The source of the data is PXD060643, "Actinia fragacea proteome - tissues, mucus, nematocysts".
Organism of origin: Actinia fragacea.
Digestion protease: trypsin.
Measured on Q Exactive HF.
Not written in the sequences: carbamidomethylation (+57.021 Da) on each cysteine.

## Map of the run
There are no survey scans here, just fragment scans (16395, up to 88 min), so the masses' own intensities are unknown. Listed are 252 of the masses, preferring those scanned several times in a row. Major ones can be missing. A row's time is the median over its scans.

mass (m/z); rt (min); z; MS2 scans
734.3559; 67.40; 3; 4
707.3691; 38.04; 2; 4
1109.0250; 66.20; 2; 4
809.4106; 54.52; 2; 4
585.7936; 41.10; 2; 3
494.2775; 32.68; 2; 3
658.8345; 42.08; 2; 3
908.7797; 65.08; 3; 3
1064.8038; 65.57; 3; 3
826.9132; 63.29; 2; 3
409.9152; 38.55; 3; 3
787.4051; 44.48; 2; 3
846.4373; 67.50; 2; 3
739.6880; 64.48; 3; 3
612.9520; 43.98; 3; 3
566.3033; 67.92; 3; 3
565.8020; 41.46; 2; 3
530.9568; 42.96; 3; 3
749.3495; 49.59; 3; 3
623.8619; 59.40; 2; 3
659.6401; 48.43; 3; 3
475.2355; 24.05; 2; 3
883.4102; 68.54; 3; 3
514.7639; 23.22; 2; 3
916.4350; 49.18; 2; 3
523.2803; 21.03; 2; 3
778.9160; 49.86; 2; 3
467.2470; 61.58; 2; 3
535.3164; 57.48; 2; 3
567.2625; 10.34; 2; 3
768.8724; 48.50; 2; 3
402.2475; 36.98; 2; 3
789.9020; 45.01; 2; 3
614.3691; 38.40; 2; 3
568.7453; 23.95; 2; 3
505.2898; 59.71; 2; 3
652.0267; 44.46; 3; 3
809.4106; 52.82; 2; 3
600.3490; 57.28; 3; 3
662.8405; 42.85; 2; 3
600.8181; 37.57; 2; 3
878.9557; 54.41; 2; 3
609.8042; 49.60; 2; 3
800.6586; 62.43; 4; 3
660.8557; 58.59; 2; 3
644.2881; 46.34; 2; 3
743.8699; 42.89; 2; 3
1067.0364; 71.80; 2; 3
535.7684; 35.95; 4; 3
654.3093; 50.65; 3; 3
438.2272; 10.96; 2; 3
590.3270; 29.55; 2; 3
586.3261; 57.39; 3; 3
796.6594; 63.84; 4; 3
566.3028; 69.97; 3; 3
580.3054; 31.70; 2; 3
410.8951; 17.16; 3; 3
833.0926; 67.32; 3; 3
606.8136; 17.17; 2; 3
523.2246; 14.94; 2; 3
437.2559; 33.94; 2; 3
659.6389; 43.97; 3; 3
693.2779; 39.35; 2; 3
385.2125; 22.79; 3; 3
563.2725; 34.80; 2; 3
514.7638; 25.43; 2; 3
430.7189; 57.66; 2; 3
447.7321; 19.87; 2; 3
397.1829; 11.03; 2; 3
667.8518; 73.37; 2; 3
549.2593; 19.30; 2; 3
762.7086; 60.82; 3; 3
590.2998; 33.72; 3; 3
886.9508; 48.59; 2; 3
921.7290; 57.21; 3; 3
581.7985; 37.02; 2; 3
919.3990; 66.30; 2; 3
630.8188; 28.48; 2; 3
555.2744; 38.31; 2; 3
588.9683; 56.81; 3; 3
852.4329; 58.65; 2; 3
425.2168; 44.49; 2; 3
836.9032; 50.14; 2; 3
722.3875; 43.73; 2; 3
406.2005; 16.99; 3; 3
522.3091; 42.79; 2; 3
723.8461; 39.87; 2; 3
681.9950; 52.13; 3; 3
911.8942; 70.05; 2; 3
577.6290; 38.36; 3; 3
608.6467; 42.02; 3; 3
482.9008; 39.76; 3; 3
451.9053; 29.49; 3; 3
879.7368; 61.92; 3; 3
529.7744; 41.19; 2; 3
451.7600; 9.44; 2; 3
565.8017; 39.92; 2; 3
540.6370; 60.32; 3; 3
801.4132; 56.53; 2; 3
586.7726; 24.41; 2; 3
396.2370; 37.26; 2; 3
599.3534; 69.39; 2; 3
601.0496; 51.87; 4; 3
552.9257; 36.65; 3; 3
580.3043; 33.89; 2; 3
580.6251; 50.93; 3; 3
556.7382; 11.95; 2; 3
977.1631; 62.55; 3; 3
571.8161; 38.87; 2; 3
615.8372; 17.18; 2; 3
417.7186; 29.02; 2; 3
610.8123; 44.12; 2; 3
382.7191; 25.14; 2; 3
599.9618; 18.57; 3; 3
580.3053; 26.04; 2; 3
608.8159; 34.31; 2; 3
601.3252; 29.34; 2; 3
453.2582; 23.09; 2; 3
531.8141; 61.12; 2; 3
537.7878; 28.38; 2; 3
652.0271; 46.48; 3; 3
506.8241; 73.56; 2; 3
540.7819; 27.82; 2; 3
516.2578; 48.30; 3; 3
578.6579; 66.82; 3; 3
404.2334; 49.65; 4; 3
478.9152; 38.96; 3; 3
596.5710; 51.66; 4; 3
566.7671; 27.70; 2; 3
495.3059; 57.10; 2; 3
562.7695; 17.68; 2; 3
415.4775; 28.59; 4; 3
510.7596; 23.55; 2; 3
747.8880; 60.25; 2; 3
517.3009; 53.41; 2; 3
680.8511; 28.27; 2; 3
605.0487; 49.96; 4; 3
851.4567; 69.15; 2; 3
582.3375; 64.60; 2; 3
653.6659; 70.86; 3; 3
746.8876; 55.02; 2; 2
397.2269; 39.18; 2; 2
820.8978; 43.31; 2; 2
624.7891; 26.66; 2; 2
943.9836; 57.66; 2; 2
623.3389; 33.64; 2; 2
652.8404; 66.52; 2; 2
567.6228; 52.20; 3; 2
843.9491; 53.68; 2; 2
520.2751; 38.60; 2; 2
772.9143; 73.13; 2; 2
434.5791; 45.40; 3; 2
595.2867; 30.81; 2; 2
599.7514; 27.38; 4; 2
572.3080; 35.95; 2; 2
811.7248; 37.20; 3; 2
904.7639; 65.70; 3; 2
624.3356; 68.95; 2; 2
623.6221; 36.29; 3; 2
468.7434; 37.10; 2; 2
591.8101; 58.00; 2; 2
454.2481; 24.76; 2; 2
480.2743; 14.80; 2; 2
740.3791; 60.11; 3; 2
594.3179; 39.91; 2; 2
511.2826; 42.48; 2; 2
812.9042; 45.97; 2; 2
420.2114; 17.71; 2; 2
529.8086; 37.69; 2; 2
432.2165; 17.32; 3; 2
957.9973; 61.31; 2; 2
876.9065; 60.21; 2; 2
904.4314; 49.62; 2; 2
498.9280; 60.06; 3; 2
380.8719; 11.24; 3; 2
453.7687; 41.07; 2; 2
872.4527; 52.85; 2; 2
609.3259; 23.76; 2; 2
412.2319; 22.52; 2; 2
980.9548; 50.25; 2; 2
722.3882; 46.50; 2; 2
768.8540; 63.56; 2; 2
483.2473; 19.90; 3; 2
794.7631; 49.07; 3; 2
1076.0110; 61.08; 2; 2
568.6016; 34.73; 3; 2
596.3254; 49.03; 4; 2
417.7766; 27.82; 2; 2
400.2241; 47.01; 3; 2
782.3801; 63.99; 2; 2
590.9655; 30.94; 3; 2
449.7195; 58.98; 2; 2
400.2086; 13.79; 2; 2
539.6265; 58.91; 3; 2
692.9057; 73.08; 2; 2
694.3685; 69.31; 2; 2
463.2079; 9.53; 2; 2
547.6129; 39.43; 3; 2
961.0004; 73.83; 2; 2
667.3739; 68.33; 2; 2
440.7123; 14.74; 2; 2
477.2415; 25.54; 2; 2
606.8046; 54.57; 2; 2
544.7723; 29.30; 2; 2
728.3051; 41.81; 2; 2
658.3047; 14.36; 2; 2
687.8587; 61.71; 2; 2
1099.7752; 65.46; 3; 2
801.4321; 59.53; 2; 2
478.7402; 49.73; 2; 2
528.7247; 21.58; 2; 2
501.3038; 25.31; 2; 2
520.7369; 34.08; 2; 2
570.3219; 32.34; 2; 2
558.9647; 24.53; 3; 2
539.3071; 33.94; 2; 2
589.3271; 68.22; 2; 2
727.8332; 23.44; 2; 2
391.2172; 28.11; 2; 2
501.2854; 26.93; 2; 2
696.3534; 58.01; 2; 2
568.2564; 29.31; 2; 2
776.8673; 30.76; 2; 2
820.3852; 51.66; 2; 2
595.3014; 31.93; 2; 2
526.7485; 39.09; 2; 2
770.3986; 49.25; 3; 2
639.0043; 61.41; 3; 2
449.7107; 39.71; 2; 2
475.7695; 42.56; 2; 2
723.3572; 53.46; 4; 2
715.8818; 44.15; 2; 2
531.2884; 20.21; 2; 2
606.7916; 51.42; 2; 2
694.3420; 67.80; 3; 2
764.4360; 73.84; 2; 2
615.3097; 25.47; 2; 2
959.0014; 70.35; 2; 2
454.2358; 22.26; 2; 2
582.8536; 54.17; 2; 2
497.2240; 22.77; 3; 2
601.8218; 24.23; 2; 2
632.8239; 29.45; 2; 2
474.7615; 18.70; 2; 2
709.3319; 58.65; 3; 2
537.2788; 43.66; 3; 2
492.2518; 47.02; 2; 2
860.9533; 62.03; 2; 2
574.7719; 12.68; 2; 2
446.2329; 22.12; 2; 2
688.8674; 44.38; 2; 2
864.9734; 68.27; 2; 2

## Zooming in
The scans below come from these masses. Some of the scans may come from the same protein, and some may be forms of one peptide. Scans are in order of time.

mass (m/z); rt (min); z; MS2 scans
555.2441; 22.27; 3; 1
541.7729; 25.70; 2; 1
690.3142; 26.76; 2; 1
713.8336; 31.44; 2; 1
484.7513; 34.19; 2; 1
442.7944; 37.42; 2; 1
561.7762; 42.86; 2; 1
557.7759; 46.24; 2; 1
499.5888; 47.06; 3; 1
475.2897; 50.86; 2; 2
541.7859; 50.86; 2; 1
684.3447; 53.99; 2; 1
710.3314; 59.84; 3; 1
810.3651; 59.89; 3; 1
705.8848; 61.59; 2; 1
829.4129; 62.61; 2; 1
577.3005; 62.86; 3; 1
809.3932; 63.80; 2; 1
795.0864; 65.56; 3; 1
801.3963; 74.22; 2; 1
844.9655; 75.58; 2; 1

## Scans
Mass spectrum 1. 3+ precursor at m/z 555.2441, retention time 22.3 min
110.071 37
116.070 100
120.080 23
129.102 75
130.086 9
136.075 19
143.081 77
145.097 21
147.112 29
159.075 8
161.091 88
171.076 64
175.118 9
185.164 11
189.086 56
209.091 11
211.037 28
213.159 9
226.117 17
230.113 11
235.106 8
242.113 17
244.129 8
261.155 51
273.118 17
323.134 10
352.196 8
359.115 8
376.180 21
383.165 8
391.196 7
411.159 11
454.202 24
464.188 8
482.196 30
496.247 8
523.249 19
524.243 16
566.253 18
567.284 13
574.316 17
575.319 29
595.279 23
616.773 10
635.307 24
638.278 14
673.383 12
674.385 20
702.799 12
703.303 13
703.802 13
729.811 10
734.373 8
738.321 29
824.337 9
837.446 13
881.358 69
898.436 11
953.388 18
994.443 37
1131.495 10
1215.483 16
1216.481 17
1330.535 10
Ions assigned: 147.112 = y1 +K | 261.155 = y2 +N | 376.180 = y3 +D | 523.249 = y4 +F | 638.278 = y5 +D | 824.337 = y7 +GE | 881.358 = y8 +G | 994.443 = y9 +L | 1131.495 = y10 +H | 566.253 = y10++ | 616.773 = y11++ +T | 702.799 = y13++ +GD | 738.321 = y14++ +A | 189.086 = b2 +ST | 129.102 = y1-H2O | 130.086 = y1-NH3 | 244.129 = y2-NH3 | 729.811 = y14-NH3++ | 171.076 = b2-H2O | 242.113 = b3-H2O | 161.091 = a2 | 230.113 = internal TAG | 352.196 = internal THL | 411.159 = internal GDTH | 110.071 = imm. H | 120.080 = imm. F | 703.303 = y13++ iso1 | 703.802 = y13++ iso2
Top candidate: STAGDTHLGGEDFDNK - almost certain

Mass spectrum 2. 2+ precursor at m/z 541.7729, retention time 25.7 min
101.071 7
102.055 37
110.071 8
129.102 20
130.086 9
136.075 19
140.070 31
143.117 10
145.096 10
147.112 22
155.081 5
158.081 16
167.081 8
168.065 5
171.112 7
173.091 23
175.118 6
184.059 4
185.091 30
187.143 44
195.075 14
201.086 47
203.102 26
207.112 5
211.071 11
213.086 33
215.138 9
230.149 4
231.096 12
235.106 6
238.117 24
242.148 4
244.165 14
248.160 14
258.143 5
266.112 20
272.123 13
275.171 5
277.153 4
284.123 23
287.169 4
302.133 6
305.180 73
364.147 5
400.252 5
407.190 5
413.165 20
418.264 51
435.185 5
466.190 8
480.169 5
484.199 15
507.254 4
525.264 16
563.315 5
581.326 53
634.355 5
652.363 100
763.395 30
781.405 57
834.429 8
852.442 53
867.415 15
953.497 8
Ions assigned: 147.112 = y1 +K | 248.160 = y2 +T | 305.180 = y3 +G | 418.264 = y4 +L | 581.326 = y5 +Y | 652.363 = y6 +A | 781.405 = y7 +E | 852.442 = y8 +A | 953.497 = y9 +T | 231.096 = b2 +ET | 302.133 = b3 +A | 129.102 = y1-H2O | 130.086 = y1-NH3 | 230.149 = y2-H2O | 287.169 = y3-H2O | 400.252 = y4-H2O | 563.315 = y5-H2O | 634.355 = y6-H2O | 763.395 = y7-H2O | 834.429 = y8-H2O | 213.086 = b2-H2O | 284.123 = b3-H2O | 413.165 = b4-H2O | 484.199 = b5-H2O | 102.055 = a1 | 203.102 = a2 | 143.117 = internal LG-CO | 145.096 = internal TA-CO | 155.081 = internal TA-H2O | 171.112 = internal LG | 173.091 = internal TA | 201.086 = internal AE | 207.112 = internal AY-CO | 235.106 = internal AY | 272.123 = internal AEA | 277.153 = internal YL | 364.147 = internal EAY | 435.185 = internal AEAY | 136.075 = imm. Y
Top candidate: ETAEAYLGTK - almost certain

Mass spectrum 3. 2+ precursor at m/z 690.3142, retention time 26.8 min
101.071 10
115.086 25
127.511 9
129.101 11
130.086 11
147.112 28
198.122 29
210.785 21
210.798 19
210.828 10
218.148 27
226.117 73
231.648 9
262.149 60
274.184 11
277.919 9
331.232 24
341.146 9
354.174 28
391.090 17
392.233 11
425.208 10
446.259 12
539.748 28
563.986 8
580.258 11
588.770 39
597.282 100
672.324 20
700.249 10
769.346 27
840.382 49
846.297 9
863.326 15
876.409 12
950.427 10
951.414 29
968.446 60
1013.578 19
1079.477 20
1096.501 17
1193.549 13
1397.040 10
Ions assigned: 147.112 = y1 +K | 218.148 = y2 +A | 331.232 = y3 +L | 446.259 = y4 +D | 769.346 = y6 +CY | 840.382 = y7 +A | 968.446 = y8 +Q | 1096.501 = y9 +Q | 1193.549 = y10 +P | 597.282 = y10++ | 129.101 = y1-H2O | 130.086 = y1-NH3 | 950.427 = y8-H2O | 951.414 = y8-NH3 | 1079.477 = y9-NH3 | 539.748 = y9-H2O++ | 588.770 = y10-NH3++ | 198.122 = internal PQ-CO | 226.117 = internal PQ | 354.174 = internal PQQ | 425.208 = internal PQQA | 101.071 = imm. Q
Top candidate: ADPQQACYDLAK - almost certain

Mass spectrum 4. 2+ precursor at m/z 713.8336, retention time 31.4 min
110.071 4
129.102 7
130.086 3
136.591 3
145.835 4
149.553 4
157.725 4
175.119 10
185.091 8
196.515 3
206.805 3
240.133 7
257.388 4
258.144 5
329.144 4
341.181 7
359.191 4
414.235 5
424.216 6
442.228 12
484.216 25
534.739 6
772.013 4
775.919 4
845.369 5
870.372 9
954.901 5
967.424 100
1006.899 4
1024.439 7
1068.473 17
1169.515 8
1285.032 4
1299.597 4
Ions assigned: 175.119 = y1 +R | 870.372 = y7 | 967.424 = y8 +P | 484.216 = y8++ | 1068.473 = y9 +T | 534.739 = y9++ | 1169.515 = y10 +T | 258.144 = b3 +GSL | 359.191 = b4 +T | 240.133 = b3-H2O | 341.181 = b4-H2O | 442.228 = b5-H2O
Top candidate: GSLTTPGCYESVR - highly likely

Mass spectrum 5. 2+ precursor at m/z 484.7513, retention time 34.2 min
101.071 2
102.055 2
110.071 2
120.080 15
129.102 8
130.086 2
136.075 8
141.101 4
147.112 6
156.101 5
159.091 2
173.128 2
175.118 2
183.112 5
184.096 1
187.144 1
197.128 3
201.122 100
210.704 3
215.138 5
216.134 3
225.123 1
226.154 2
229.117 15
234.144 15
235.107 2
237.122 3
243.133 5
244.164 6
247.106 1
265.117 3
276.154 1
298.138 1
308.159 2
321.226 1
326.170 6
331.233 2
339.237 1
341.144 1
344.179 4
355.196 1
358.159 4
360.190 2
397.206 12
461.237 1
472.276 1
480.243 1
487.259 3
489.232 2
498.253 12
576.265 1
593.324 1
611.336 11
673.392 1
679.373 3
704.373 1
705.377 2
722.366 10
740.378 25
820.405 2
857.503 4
Ions assigned: 147.112 = y1 +K | 234.144 = y2 +S | 397.206 = y3 +Y | 498.253 = y4 +T | 611.336 = y5 +L | 740.378 = y6 +E | 229.117 = b2 +DI | 358.159 = b3 +E | 129.102 = y1-H2O | 130.086 = y1-NH3 | 216.134 = y2-H2O | 480.243 = y4-H2O | 593.324 = y5-H2O | 722.366 = y6-H2O | 201.122 = a2 | 187.144 = internal LT-CO | 197.128 = internal LT-H2O | 215.138 = internal LT | 225.123 = internal IE-H2O | 237.122 = internal TY-CO | 243.133 = internal IE | 247.106 = internal TY-H2O | 265.117 = internal TY | 326.170 = internal ELT-H2O | 344.179 = internal ELT | 102.055 = imm. E | 136.075 = imm. Y
Top candidate: DIELTYSK - almost certain

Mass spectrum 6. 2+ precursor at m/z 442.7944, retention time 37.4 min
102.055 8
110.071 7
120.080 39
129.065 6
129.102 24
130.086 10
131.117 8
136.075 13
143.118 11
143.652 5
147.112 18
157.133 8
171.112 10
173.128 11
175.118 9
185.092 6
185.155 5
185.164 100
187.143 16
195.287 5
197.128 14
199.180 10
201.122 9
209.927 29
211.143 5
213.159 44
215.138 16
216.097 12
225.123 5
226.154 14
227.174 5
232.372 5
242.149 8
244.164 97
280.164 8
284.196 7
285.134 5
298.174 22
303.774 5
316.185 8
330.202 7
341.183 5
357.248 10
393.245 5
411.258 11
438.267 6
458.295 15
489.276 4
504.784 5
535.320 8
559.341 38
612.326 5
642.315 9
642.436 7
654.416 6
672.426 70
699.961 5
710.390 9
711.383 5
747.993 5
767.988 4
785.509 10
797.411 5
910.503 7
Ions assigned: 147.112 = y1 +K | 244.164 = y2 +P | 357.248 = y3 +L | 458.295 = y4 +T | 559.341 = y5 +T | 672.426 = y6 +I | 785.509 = y7 +L | 213.159 = b2 +VL | 129.102 = y1-H2O | 130.086 = y1-NH3 | 226.154 = y2-H2O | 654.416 = y6-H2O | 185.164 = a2 | 187.143 = internal IT-CO | 197.128 = internal IT-H2O | 199.180 = internal LI-CO | 211.143 = internal LP | 215.138 = internal IT | 227.174 = internal LI | 298.174 = internal ITT-H2O | 316.185 = internal ITT
Top candidate: VLITTLPK - almost certain

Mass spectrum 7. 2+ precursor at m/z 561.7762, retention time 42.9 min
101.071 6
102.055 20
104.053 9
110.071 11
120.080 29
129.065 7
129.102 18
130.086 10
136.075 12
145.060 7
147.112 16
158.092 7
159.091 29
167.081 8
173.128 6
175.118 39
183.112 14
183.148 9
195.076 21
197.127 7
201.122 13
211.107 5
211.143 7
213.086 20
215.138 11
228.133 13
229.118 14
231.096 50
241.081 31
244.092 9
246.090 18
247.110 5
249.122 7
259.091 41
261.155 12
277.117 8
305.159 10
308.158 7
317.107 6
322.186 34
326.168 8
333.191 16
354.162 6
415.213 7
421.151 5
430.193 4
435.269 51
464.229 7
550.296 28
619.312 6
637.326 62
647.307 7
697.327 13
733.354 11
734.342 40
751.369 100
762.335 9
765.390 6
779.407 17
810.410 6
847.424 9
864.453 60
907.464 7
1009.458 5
Ions assigned: 175.118 = y1 +R | 322.186 = y2 +F | 435.269 = y3 +L | 550.296 = y4 +D | 637.326 = y5 +S | 751.369 = y6 +N | 864.453 = y7 +L | 259.091 = b2 +EE | 158.092 = y1-NH3 | 305.159 = y2-NH3 | 619.312 = y5-H2O | 733.354 = y6-H2O | 734.342 = y6-NH3 | 847.424 = y7-NH3 | 241.081 = b2-H2O | 354.162 = b3-H2O | 102.055 = a1 | 231.096 = a2 | 201.122 = internal DL-CO | 228.133 = internal LN | 229.118 = internal DL | 317.107 = internal NSD | 430.193 = internal LNSD | 120.080 = imm. F
Top candidate: EELNSDLFR - almost certain

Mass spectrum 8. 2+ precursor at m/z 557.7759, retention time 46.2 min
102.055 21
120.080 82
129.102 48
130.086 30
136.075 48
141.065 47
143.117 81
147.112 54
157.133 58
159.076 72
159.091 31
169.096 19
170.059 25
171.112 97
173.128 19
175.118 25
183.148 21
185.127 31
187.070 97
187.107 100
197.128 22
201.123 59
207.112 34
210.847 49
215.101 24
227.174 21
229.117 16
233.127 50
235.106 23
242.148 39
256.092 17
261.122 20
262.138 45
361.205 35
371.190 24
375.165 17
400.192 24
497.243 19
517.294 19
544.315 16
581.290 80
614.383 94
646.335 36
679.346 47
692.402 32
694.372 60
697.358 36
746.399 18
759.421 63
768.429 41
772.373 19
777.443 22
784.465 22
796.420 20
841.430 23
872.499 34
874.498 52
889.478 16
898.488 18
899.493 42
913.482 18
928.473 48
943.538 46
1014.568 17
Ions assigned: 147.112 = y1 +K | 262.138 = y2 +D | 361.205 = y3 +V | 581.290 = y5 +GY | 694.372 = y6 +L | 928.473 = y8 +SF | 187.070 = b2 +GE | 129.102 = y1-H2O | 130.086 = y1-NH3 | 256.092 = b3-H2O | 159.076 = a2 | 102.055 = imm. E | 120.080 = imm. F | 136.075 = imm. Y
Top candidate: GESFLGYVDK - almost certain
Another precursor seems to contribute: VAAIIEQLEK (2+), giving 171.112 = b2 | 242.148 = b3 | 517.294 = y4 | 646.335 = y5 | 759.421 = y6 | 872.499 = y7 | 943.538 = y8

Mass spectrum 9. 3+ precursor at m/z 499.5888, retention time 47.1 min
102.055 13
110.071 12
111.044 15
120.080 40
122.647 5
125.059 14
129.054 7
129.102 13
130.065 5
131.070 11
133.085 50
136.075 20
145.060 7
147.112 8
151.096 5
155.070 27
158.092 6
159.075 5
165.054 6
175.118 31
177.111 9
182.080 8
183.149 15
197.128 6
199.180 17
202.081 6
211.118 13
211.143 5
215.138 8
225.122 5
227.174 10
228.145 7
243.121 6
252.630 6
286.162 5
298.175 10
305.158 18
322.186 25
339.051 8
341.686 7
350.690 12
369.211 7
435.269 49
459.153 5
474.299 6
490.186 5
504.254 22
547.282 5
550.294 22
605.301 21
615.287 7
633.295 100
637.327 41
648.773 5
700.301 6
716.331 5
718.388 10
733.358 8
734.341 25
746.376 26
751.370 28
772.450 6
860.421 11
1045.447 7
Relative to scan 7, this peptide measures about 374.21 Da heavier. Shared peaks include that scan's y1, y2, y3, y4, y5 and y6. Moved by the same mass: scan 7's b2 to 633.295 (b5 here).
Ions assigned: 175.118 = y1 +R | 322.186 = y2 +F | 435.269 = y3 +L | 550.294 = y4 +D | 637.327 = y5 +S | 751.370 = y6 +N | 228.145 = b2 +AR | 504.254 = b4 +FE | 252.630 = b4++ | 633.295 = b5 +E | 746.376 = b6 +L | 860.421 = b7 +N | 158.092 = y1-NH3 | 305.158 = y2-NH3 | 733.358 = y6-H2O | 734.341 = y6-NH3 | 211.118 = b2-NH3 | 615.287 = b5-H2O | 1045.447 = b9-NH3 | 605.301 = a5 | 718.388 = a6 | 202.081 = internal NS | 102.055 = imm. E | 120.080 = imm. F
Top candidate: ARFEELNSDLFR - almost certain

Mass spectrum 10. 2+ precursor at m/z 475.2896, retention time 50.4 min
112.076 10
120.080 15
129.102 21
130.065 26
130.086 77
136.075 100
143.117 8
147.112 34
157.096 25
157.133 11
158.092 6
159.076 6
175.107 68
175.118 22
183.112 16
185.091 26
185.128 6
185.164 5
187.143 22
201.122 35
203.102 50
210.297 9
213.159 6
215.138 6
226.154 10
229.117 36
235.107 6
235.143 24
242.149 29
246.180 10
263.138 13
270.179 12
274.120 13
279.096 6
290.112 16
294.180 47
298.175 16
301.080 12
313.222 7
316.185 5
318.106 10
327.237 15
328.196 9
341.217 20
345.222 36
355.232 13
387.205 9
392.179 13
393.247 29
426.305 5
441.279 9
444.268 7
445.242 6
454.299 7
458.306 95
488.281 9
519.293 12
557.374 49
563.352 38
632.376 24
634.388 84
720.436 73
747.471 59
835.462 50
Ions assigned: 147.112 = y1 +K | 294.180 = y2 +F | 393.247 = y3 +V | 563.352 = y5 +GI | 634.388 = y6 +A | 747.471 = y7 +I | 203.102 = b2 +TT | 316.185 = b3 +I | 129.102 = y1-H2O | 130.086 = y1-NH3 | 185.091 = b2-H2O | 298.175 = b3-H2O | 175.107 = a2 | 242.149 = internal IAG | 270.179 = internal GIV | 341.217 = internal AGIV | 355.232 = internal IAGI | 120.080 = imm. F
Top candidate: TTIAGIVFK - almost certain

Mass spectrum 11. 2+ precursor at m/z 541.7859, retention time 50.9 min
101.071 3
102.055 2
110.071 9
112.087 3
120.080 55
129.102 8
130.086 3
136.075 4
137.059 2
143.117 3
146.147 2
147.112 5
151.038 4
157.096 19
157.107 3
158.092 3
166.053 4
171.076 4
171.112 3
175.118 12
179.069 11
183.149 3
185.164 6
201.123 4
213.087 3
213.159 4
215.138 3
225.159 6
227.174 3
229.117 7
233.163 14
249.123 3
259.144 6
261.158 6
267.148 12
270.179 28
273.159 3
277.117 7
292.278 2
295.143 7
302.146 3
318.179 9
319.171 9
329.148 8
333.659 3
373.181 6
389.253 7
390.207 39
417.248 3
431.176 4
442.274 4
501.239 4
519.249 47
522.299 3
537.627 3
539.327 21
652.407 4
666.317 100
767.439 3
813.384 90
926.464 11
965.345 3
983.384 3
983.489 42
Ions assigned: 175.118 = y1 +R | 319.171 = y3 +GS | 390.207 = y4 +A | 519.249 = y5 +E | 666.317 = y6 +F | 333.659 = y6++ | 813.384 = y7 +F | 926.464 = y8 +L | 983.489 = y9 +G | 157.096 = b2 +VG | 270.179 = b3 +L | 417.248 = b4 +F | 157.107 = y1-H2O | 158.092 = y1-NH3 | 302.146 = y3-NH3 | 373.181 = y4-NH3 | 501.239 = y5-H2O | 129.102 = a2 | 389.253 = a4 | 143.117 = internal GL-CO | 171.112 = internal GL | 233.163 = internal LF-CO | 249.123 = internal FE-CO | 261.158 = internal LF | 267.148 = internal FF-CO | 277.117 = internal FE | 295.143 = internal FF | 318.179 = internal GLF | 102.055 = imm. E | 112.087 = imm. R-NH3 | 120.080 = imm. F
Top candidate: VGLFFEAGSR - almost certain
Another precursor seems to contribute: DSLDLPPIGR (2+), giving 431.176 = b4 | 442.274 = y4 | 539.327 = y5 | 652.407 = y6 | 767.439 = y7

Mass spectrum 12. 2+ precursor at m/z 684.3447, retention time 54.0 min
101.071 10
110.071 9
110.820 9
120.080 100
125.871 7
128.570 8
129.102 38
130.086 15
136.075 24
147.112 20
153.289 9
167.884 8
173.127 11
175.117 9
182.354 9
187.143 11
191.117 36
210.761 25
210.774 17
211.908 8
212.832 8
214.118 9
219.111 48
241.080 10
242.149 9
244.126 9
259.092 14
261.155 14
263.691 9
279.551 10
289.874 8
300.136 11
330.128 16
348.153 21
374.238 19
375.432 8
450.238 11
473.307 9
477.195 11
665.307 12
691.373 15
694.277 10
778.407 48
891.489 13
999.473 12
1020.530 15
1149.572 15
Ions assigned: 147.112 = y1 +K | 261.155 = y2 +N | 374.238 = y3 +L | 473.307 = y4 +V | 691.373 = y6 +SM | 778.407 = y7 +S | 891.489 = y8 +I | 1020.530 = y9 +E | 1149.572 = y10 +E | 219.111 = b2 +FA | 348.153 = b3 +E | 477.195 = b4 +E | 129.102 = y1-H2O | 130.086 = y1-NH3 | 244.126 = y2-NH3 | 191.117 = a2 | 241.080 = internal EE-H2O | 259.092 = internal EE | 330.128 = internal AEE | 120.080 = imm. F
Top candidate: FAEEISSMVLNK - almost certain

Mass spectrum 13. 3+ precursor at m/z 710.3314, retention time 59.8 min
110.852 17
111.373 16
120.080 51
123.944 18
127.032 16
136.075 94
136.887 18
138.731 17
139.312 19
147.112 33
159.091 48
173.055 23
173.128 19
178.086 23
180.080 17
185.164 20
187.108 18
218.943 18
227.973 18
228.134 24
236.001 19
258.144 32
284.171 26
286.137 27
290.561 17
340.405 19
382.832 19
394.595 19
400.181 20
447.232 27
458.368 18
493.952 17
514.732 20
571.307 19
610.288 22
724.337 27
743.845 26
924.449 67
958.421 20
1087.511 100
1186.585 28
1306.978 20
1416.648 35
Ions assigned: 147.112 = y1 +K | 284.171 = y2 +H | 447.232 = y3 +Y | 610.288 = y4 +Y | 724.337 = y5 +N | 924.449 = y7 +SI | 1087.511 = y8 +Y | 1186.585 = y9 +V | 743.845 = y12++ +AND | 173.055 = b2 +DG | 286.137 = b3 +L | 400.181 = b5 +GG | 258.144 = a3 | 228.134 = internal IN | 136.075 = imm. Y | 159.091 = imm. W
Top candidate: DGLGGGWANDVYSINYYHK - almost certain

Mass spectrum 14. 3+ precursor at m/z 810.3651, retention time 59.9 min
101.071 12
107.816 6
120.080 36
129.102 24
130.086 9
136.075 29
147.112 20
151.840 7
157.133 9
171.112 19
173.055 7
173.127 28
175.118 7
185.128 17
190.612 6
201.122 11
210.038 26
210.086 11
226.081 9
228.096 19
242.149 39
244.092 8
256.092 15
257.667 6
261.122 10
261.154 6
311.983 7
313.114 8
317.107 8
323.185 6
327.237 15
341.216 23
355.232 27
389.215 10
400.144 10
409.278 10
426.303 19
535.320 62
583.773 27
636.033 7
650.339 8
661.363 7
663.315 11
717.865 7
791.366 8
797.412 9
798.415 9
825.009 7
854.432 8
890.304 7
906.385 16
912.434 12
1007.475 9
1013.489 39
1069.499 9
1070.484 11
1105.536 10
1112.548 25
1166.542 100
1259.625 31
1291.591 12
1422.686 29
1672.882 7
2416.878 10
Ions assigned: 147.112 = y1 +K | 535.320 = y4 +PYK | 650.339 = y5 +D | 797.412 = y6 +F | 912.434 = y7 +D | 1013.489 = y8 +T | 1112.548 = y9 +V | 1259.625 = y10 +F | 1422.686 = y11 +Y | 173.055 = b2 +DG | 129.102 = y1-H2O | 130.086 = y1-NH3 | 256.092 = b3-H2O | 313.114 = b4-H2O | 400.144 = b5-H2O | 890.304 = b10-H2O | 317.107 = internal SND | 389.215 = internal PYK | 120.080 = imm. F | 136.075 = imm. Y
Top candidate: DGTGSSSSNDVYFVTDFDPYKK - highly likely

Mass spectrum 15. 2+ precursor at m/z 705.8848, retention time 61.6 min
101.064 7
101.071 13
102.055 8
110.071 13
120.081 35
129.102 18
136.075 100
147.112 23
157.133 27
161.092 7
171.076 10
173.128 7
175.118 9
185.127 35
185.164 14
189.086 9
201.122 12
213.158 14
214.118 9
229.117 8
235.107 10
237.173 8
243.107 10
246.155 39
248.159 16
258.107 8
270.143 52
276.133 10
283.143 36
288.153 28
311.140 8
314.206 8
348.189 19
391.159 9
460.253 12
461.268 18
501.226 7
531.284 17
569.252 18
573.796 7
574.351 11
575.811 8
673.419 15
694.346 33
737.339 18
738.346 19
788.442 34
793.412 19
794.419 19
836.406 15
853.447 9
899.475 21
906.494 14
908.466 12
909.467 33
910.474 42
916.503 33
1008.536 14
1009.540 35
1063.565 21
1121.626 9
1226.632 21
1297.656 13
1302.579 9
Ions assigned: 147.112 = y1 +K | 248.159 = y2 +T | 461.268 = y4 +NV | 574.351 = y5 +L | 673.419 = y6 +V | 788.442 = y7 +D | 916.503 = y8 +Q | 1063.565 = y9 +F | 1226.632 = y10 +Y | 1297.656 = y11 +A | 185.127 = b2 +IA | 348.189 = b3 +Y | 738.346 = b6 +FQD | 129.102 = y1-H2O | 899.475 = y8-NH3 | 157.133 = a2 | 391.159 = internal FQD | 101.071 = imm. Q | 120.081 = imm. F | 136.075 = imm. Y
Top candidate: IAYFQDVLNVTK - almost certain

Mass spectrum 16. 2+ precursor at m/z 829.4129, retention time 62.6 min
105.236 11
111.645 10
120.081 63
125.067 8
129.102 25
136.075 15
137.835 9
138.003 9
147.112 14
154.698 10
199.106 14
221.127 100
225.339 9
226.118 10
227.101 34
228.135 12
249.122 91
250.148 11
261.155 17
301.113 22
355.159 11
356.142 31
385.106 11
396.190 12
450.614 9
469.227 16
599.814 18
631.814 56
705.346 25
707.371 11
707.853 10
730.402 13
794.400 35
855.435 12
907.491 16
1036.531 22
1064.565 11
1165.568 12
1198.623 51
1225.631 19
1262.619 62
Ions assigned: 147.112 = y1 +K | 261.155 = y2 +N | 707.371 = y6 | 794.400 = y7 +S | 907.491 = y8 +I | 1036.531 = y9 +E | 1165.568 = y10 +E | 1262.619 = y11 +P | 631.814 = y11++ | 705.346 = y12++ +F | 249.122 = b2 +TF | 396.190 = b3 +F | 129.102 = y1-H2O | 730.402 = y7-CH4SO | 1198.623 = y11-CH4SO | 599.814 = y11-CH4SO++ | 221.127 = a2 | 199.106 = internal PE-CO | 227.101 = internal PE | 228.135 = internal LN | 356.142 = internal PEE | 469.227 = internal PEEI | 120.081 = imm. F
Top candidate: TFFPEEISSM[+15.9949]VLNK - almost certain

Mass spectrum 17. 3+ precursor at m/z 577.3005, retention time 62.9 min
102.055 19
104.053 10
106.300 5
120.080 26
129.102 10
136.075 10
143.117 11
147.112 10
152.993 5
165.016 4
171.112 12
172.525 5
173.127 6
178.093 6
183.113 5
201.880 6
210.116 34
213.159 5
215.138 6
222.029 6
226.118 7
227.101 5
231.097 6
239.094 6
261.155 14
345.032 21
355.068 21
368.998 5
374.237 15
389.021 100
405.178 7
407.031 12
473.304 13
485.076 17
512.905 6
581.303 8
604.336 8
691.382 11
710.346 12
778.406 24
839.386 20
Relative to scan 12, the neutral mass is about 362.20 Da heavier. The peaks in common include scan 12's y1, y2, y3, y4, y6 and y7. Moved by the same mass: that scan's b2 to 581.303 (b5 here), b3 to 710.346 (b6 here), b4 to 839.386 (b7 here).
Ions assigned: 147.112 = y1 +K | 261.155 = y2 +N | 374.237 = y3 +L | 473.304 = y4 +V | 691.382 = y6 +SM | 778.406 = y7 +S | 581.303 = b5 | 710.346 = b6 +E | 839.386 = b7 +E | 129.102 = y1-H2O | 405.178 = internal SSMV | 102.055 = imm. E | 104.053 = imm. M | 120.080 = imm. F
Top candidate: KSFFAEEISSMVLNK - almost certain

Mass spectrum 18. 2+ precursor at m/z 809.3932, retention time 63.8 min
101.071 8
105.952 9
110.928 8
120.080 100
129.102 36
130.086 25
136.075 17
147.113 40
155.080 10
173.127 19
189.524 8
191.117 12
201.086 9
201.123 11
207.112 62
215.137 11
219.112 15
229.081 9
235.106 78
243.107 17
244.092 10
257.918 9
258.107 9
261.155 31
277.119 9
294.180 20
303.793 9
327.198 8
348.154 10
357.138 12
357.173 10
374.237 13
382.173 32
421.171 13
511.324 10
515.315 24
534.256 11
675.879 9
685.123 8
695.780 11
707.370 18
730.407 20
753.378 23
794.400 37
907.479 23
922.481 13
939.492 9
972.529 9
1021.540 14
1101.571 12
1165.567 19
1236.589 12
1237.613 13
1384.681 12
Compared with scan 17, the neutral mass is about 112.11 Da lighter. Recurring here: scan 17's y1, y2 and y3.
Ions assigned: 147.113 = y1 +K | 261.155 = y2 +N | 374.237 = y3 +L | 707.370 = y6 +SM[+15.9949]V | 794.400 = y7 +S | 907.479 = y8 +I | 1165.567 = y10 +EE | 235.106 = b2 +SF | 382.173 = b3 +F | 129.102 = y1-H2O | 130.086 = y1-NH3 | 730.407 = y7-CH4SO | 972.529 = y9-CH4SO | 1101.571 = y10-CH4SO | 207.112 = a2 | 173.127 = internal IS-CO | 191.117 = internal FA-CO | 201.086 = internal AE | 201.123 = internal IS | 219.112 = internal FA | 327.198 = internal VLN | 348.154 = internal FAE | 421.171 = internal SSM[+15.9949]V | 120.080 = imm. F
Top candidate: SFFAEEISSM[+15.9949]VLNK - almost certain

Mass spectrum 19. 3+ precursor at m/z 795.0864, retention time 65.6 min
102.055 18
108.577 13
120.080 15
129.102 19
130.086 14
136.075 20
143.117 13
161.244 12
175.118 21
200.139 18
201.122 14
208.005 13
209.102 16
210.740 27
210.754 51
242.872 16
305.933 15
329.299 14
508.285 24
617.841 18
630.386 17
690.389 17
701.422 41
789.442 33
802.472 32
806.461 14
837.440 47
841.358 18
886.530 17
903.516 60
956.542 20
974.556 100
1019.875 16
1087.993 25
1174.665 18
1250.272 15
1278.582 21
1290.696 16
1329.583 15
Ions assigned: 175.118 = y1 +R | 630.386 = y5 | 701.422 = y6 +A | 802.472 = y7 +T | 903.516 = y8 +T | 974.556 = y9 +A | 1174.665 = y11 +SI | 209.102 = b2 +AH | 508.285 = b5 +SVL | 837.440 = b8 +SLE | 956.542 = y9-H2O | 690.389 = b7-H2O | 1278.582 = b12-H2O | 201.122 = internal LS | 102.055 = imm. E
Top candidate: AHSVLSLEEQDSIATTAQTLLR - highly likely

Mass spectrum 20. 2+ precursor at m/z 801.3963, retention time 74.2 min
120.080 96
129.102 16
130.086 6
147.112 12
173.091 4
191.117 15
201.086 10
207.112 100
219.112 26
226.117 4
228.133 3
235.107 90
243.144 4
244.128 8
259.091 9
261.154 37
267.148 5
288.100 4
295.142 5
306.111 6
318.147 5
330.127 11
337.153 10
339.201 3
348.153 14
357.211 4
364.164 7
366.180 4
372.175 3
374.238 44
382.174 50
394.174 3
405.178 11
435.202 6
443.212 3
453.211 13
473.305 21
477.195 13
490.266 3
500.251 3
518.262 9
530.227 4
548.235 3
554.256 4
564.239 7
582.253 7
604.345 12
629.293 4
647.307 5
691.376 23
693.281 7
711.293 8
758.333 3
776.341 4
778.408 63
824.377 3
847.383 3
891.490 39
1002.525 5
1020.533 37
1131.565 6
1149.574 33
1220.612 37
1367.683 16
Relative to scan 18, this peptide measures about 15.99 Da lighter. The peaks in common include scan 18's b2, b3, y1, y2 and y3. Shifted by that mass: scan 18's y6 to 691.376, y7 to 778.408, y8 to 891.490, y10 to 1149.574.
Ions assigned: 147.112 = y1 +K | 261.154 = y2 +N | 374.238 = y3 +L | 473.305 = y4 +V | 604.345 = y5 +M | 691.376 = y6 +S | 778.408 = y7 +S | 891.490 = y8 +I | 1020.533 = y9 +E | 1149.574 = y10 +E | 1220.612 = y11 +A | 1367.683 = y12 +F | 235.107 = b2 +SF | 382.174 = b3 +F | 453.211 = b4 +A | 582.253 = b5 +E | 711.293 = b6 +E | 824.377 = b7 +I | 129.102 = y1-H2O | 130.086 = y1-NH3 | 243.144 = y2-H2O | 244.128 = y2-NH3 | 357.211 = y3-NH3 | 1002.525 = y9-H2O | 1131.565 = y10-H2O | 364.164 = b3-H2O | 435.202 = b4-H2O | 564.239 = b5-H2O | 693.281 = b6-H2O | 207.112 = a2 | 554.256 = a5 | 173.091 = internal AE-CO | 191.117 = internal FA-CO | 201.086 = internal AE | 219.112 = internal FA | 228.133 = internal LN | 259.091 = internal EE | 267.148 = internal FF-CO | 288.100 = internal SSM-H2O | 295.142 = internal FF | 306.111 = internal SSM | 318.147 = internal SMV | 330.127 = internal AEE | 348.153 = internal FAE | 366.180 = internal FFA | 372.175 = internal EEI | 405.178 = internal SSMV | 443.212 = internal AEEI | 477.195 = internal FAEE | 120.080 = imm. F
Top candidate: SFFAEEISSMVLNK - almost certain

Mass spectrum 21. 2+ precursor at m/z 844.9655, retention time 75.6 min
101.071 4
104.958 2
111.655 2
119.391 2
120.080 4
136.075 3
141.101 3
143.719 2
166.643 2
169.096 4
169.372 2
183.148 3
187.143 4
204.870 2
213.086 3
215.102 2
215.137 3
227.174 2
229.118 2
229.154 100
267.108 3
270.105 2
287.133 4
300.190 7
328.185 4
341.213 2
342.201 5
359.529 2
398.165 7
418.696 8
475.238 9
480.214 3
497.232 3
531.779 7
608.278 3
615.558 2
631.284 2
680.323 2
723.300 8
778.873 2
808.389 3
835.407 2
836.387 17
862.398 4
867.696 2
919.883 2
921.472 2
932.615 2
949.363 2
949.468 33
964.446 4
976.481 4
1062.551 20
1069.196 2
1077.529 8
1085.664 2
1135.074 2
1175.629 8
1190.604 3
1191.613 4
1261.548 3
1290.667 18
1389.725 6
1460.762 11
Ions assigned: 229.154 = y2 +PL | 300.190 = y3 +A | 267.108 = b2 +HE | 480.214 = b4 +NV | 608.278 = b5 +Q | 723.300 = b6 +D | 836.387 = b7 +L | 418.696 = b7++ | 949.468 = b8 +L | 475.238 = b8++ | 1062.551 = b9 +L | 531.779 = b9++ | 1175.629 = b10 +L | 1290.667 = b11 +D | 1389.725 = b12 +V | 1460.762 = b13 +A | 808.389 = a7 | 921.472 = a8 | 141.101 = internal AP-CO | 169.096 = internal AP | 215.102 = internal DV | 227.174 = internal LL | 229.118 = internal DL | 328.185 = internal LDV | 342.201 = internal DLL | 101.071 = imm. Q
Top candidate: HENVQDLLLLDVAPL - almost certain

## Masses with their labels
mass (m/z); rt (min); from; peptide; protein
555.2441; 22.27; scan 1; STAGDTHLGGEDFDNK; Heat shock cognate 71 kDa protein (A0A6P8HFH9)
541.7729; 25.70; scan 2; ETAEAYLGTK; Heat shock cognate 71 kDa protein (A0A6P8HFH9)
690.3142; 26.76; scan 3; ADPQQACYDLAK; Uncharacterized protein LOC116302554 (A0A6P8IME2)
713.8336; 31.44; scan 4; GSLTTPGCYESVR; Carbonic anhydrase (A0A6P8IXM9)
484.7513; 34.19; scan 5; DIELTYSK; Uncharacterized protein LOC116302554 (A0A6P8IME2)
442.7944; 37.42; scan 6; VLITTLPK; Interleukin enhancer-binding factor 2 homolog (A0A6P8J4K0)
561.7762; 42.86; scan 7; EELNSDLFR; Heat shock cognate 71 kDa protein (A0A6P8HFH9)
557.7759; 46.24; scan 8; GESFLGYVDK; Proteasome subunit beta (A0A6P8J431)
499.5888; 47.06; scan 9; ARFEELNSDLFR; Heat shock cognate 71 kDa protein (A0A6P8HFH9)
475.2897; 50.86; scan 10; TTIAGIVFK; Proteasome subunit beta (A0A6P8I530)
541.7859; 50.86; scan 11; VGLFFEAGSR; Cytochrome b-c1 complex subunit 2, mitochondrial-like (A0A6P8I9F6)
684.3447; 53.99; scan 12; FAEEISSMVLNK; Heat shock cognate 71 kDa protein (A0A6P8HFH9)
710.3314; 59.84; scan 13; DGLGGGWANDVYSINYYHK; Uncharacterized protein LOC116302554 (A0A6P8IME2)
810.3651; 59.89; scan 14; DGTGSSSSNDVYFVTDFDPYKK; Uncharacterized protein LOC116302554 (A0A6P8IME2)
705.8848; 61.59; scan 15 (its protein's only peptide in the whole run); IAYFQDVLNVTK; Isochorismatase domain-containing protein 2-like (A0A6P8ID43) (rests on one peptide)
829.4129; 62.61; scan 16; TFFPEEISSM[+15.9949]VLNK; a variant or close relative of Heat shock cognate 71 kDa protein (A0A6P8HFH9)
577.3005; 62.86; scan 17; KSFFAEEISSMVLNK; Heat shock cognate 71 kDa protein (A0A6P8HFH9)
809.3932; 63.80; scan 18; SFFAEEISSM[+15.9949]VLNK; Heat shock cognate 71 kDa protein (A0A6P8HFH9)
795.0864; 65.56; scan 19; AHSVLSLEEQDSIATTAQTLLR; Interleukin enhancer-binding factor 2 homolog (A0A6P8J4K0)
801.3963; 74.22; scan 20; SFFAEEISSMVLNK; Heat shock cognate 71 kDa protein (A0A6P8HFH9)
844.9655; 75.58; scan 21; HENVQDLLLLDVAPL; Heat shock cognate 71 kDa protein (A0A6P8HFH9)

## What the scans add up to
- Scans 1, 2, 7, 9, 12, 16, 17, 18, 20 and 21: 9 peptides of Heat shock cognate 71 kDa protein (LOC116288647, A0A6P8HFH9, Actinia tenebrosa) or of its close relatives.
- Scans 3, 5, 13 and 14: 4 peptides of Uncharacterized protein LOC116302554 (LOC116302554, A0A6P8IME2, Actinia tenebrosa). These scans cover residues 51-62, 260-267, 276-294 and 362-383 of its 645 residues.
- Scans 6 and 19: 2 peptides of Interleukin enhancer-binding factor 2 homolog (LOC116308318, A0A6P8J4K0, Actinia tenebrosa). These scans cover residues 183-190 and 306-327 of its 406 residues.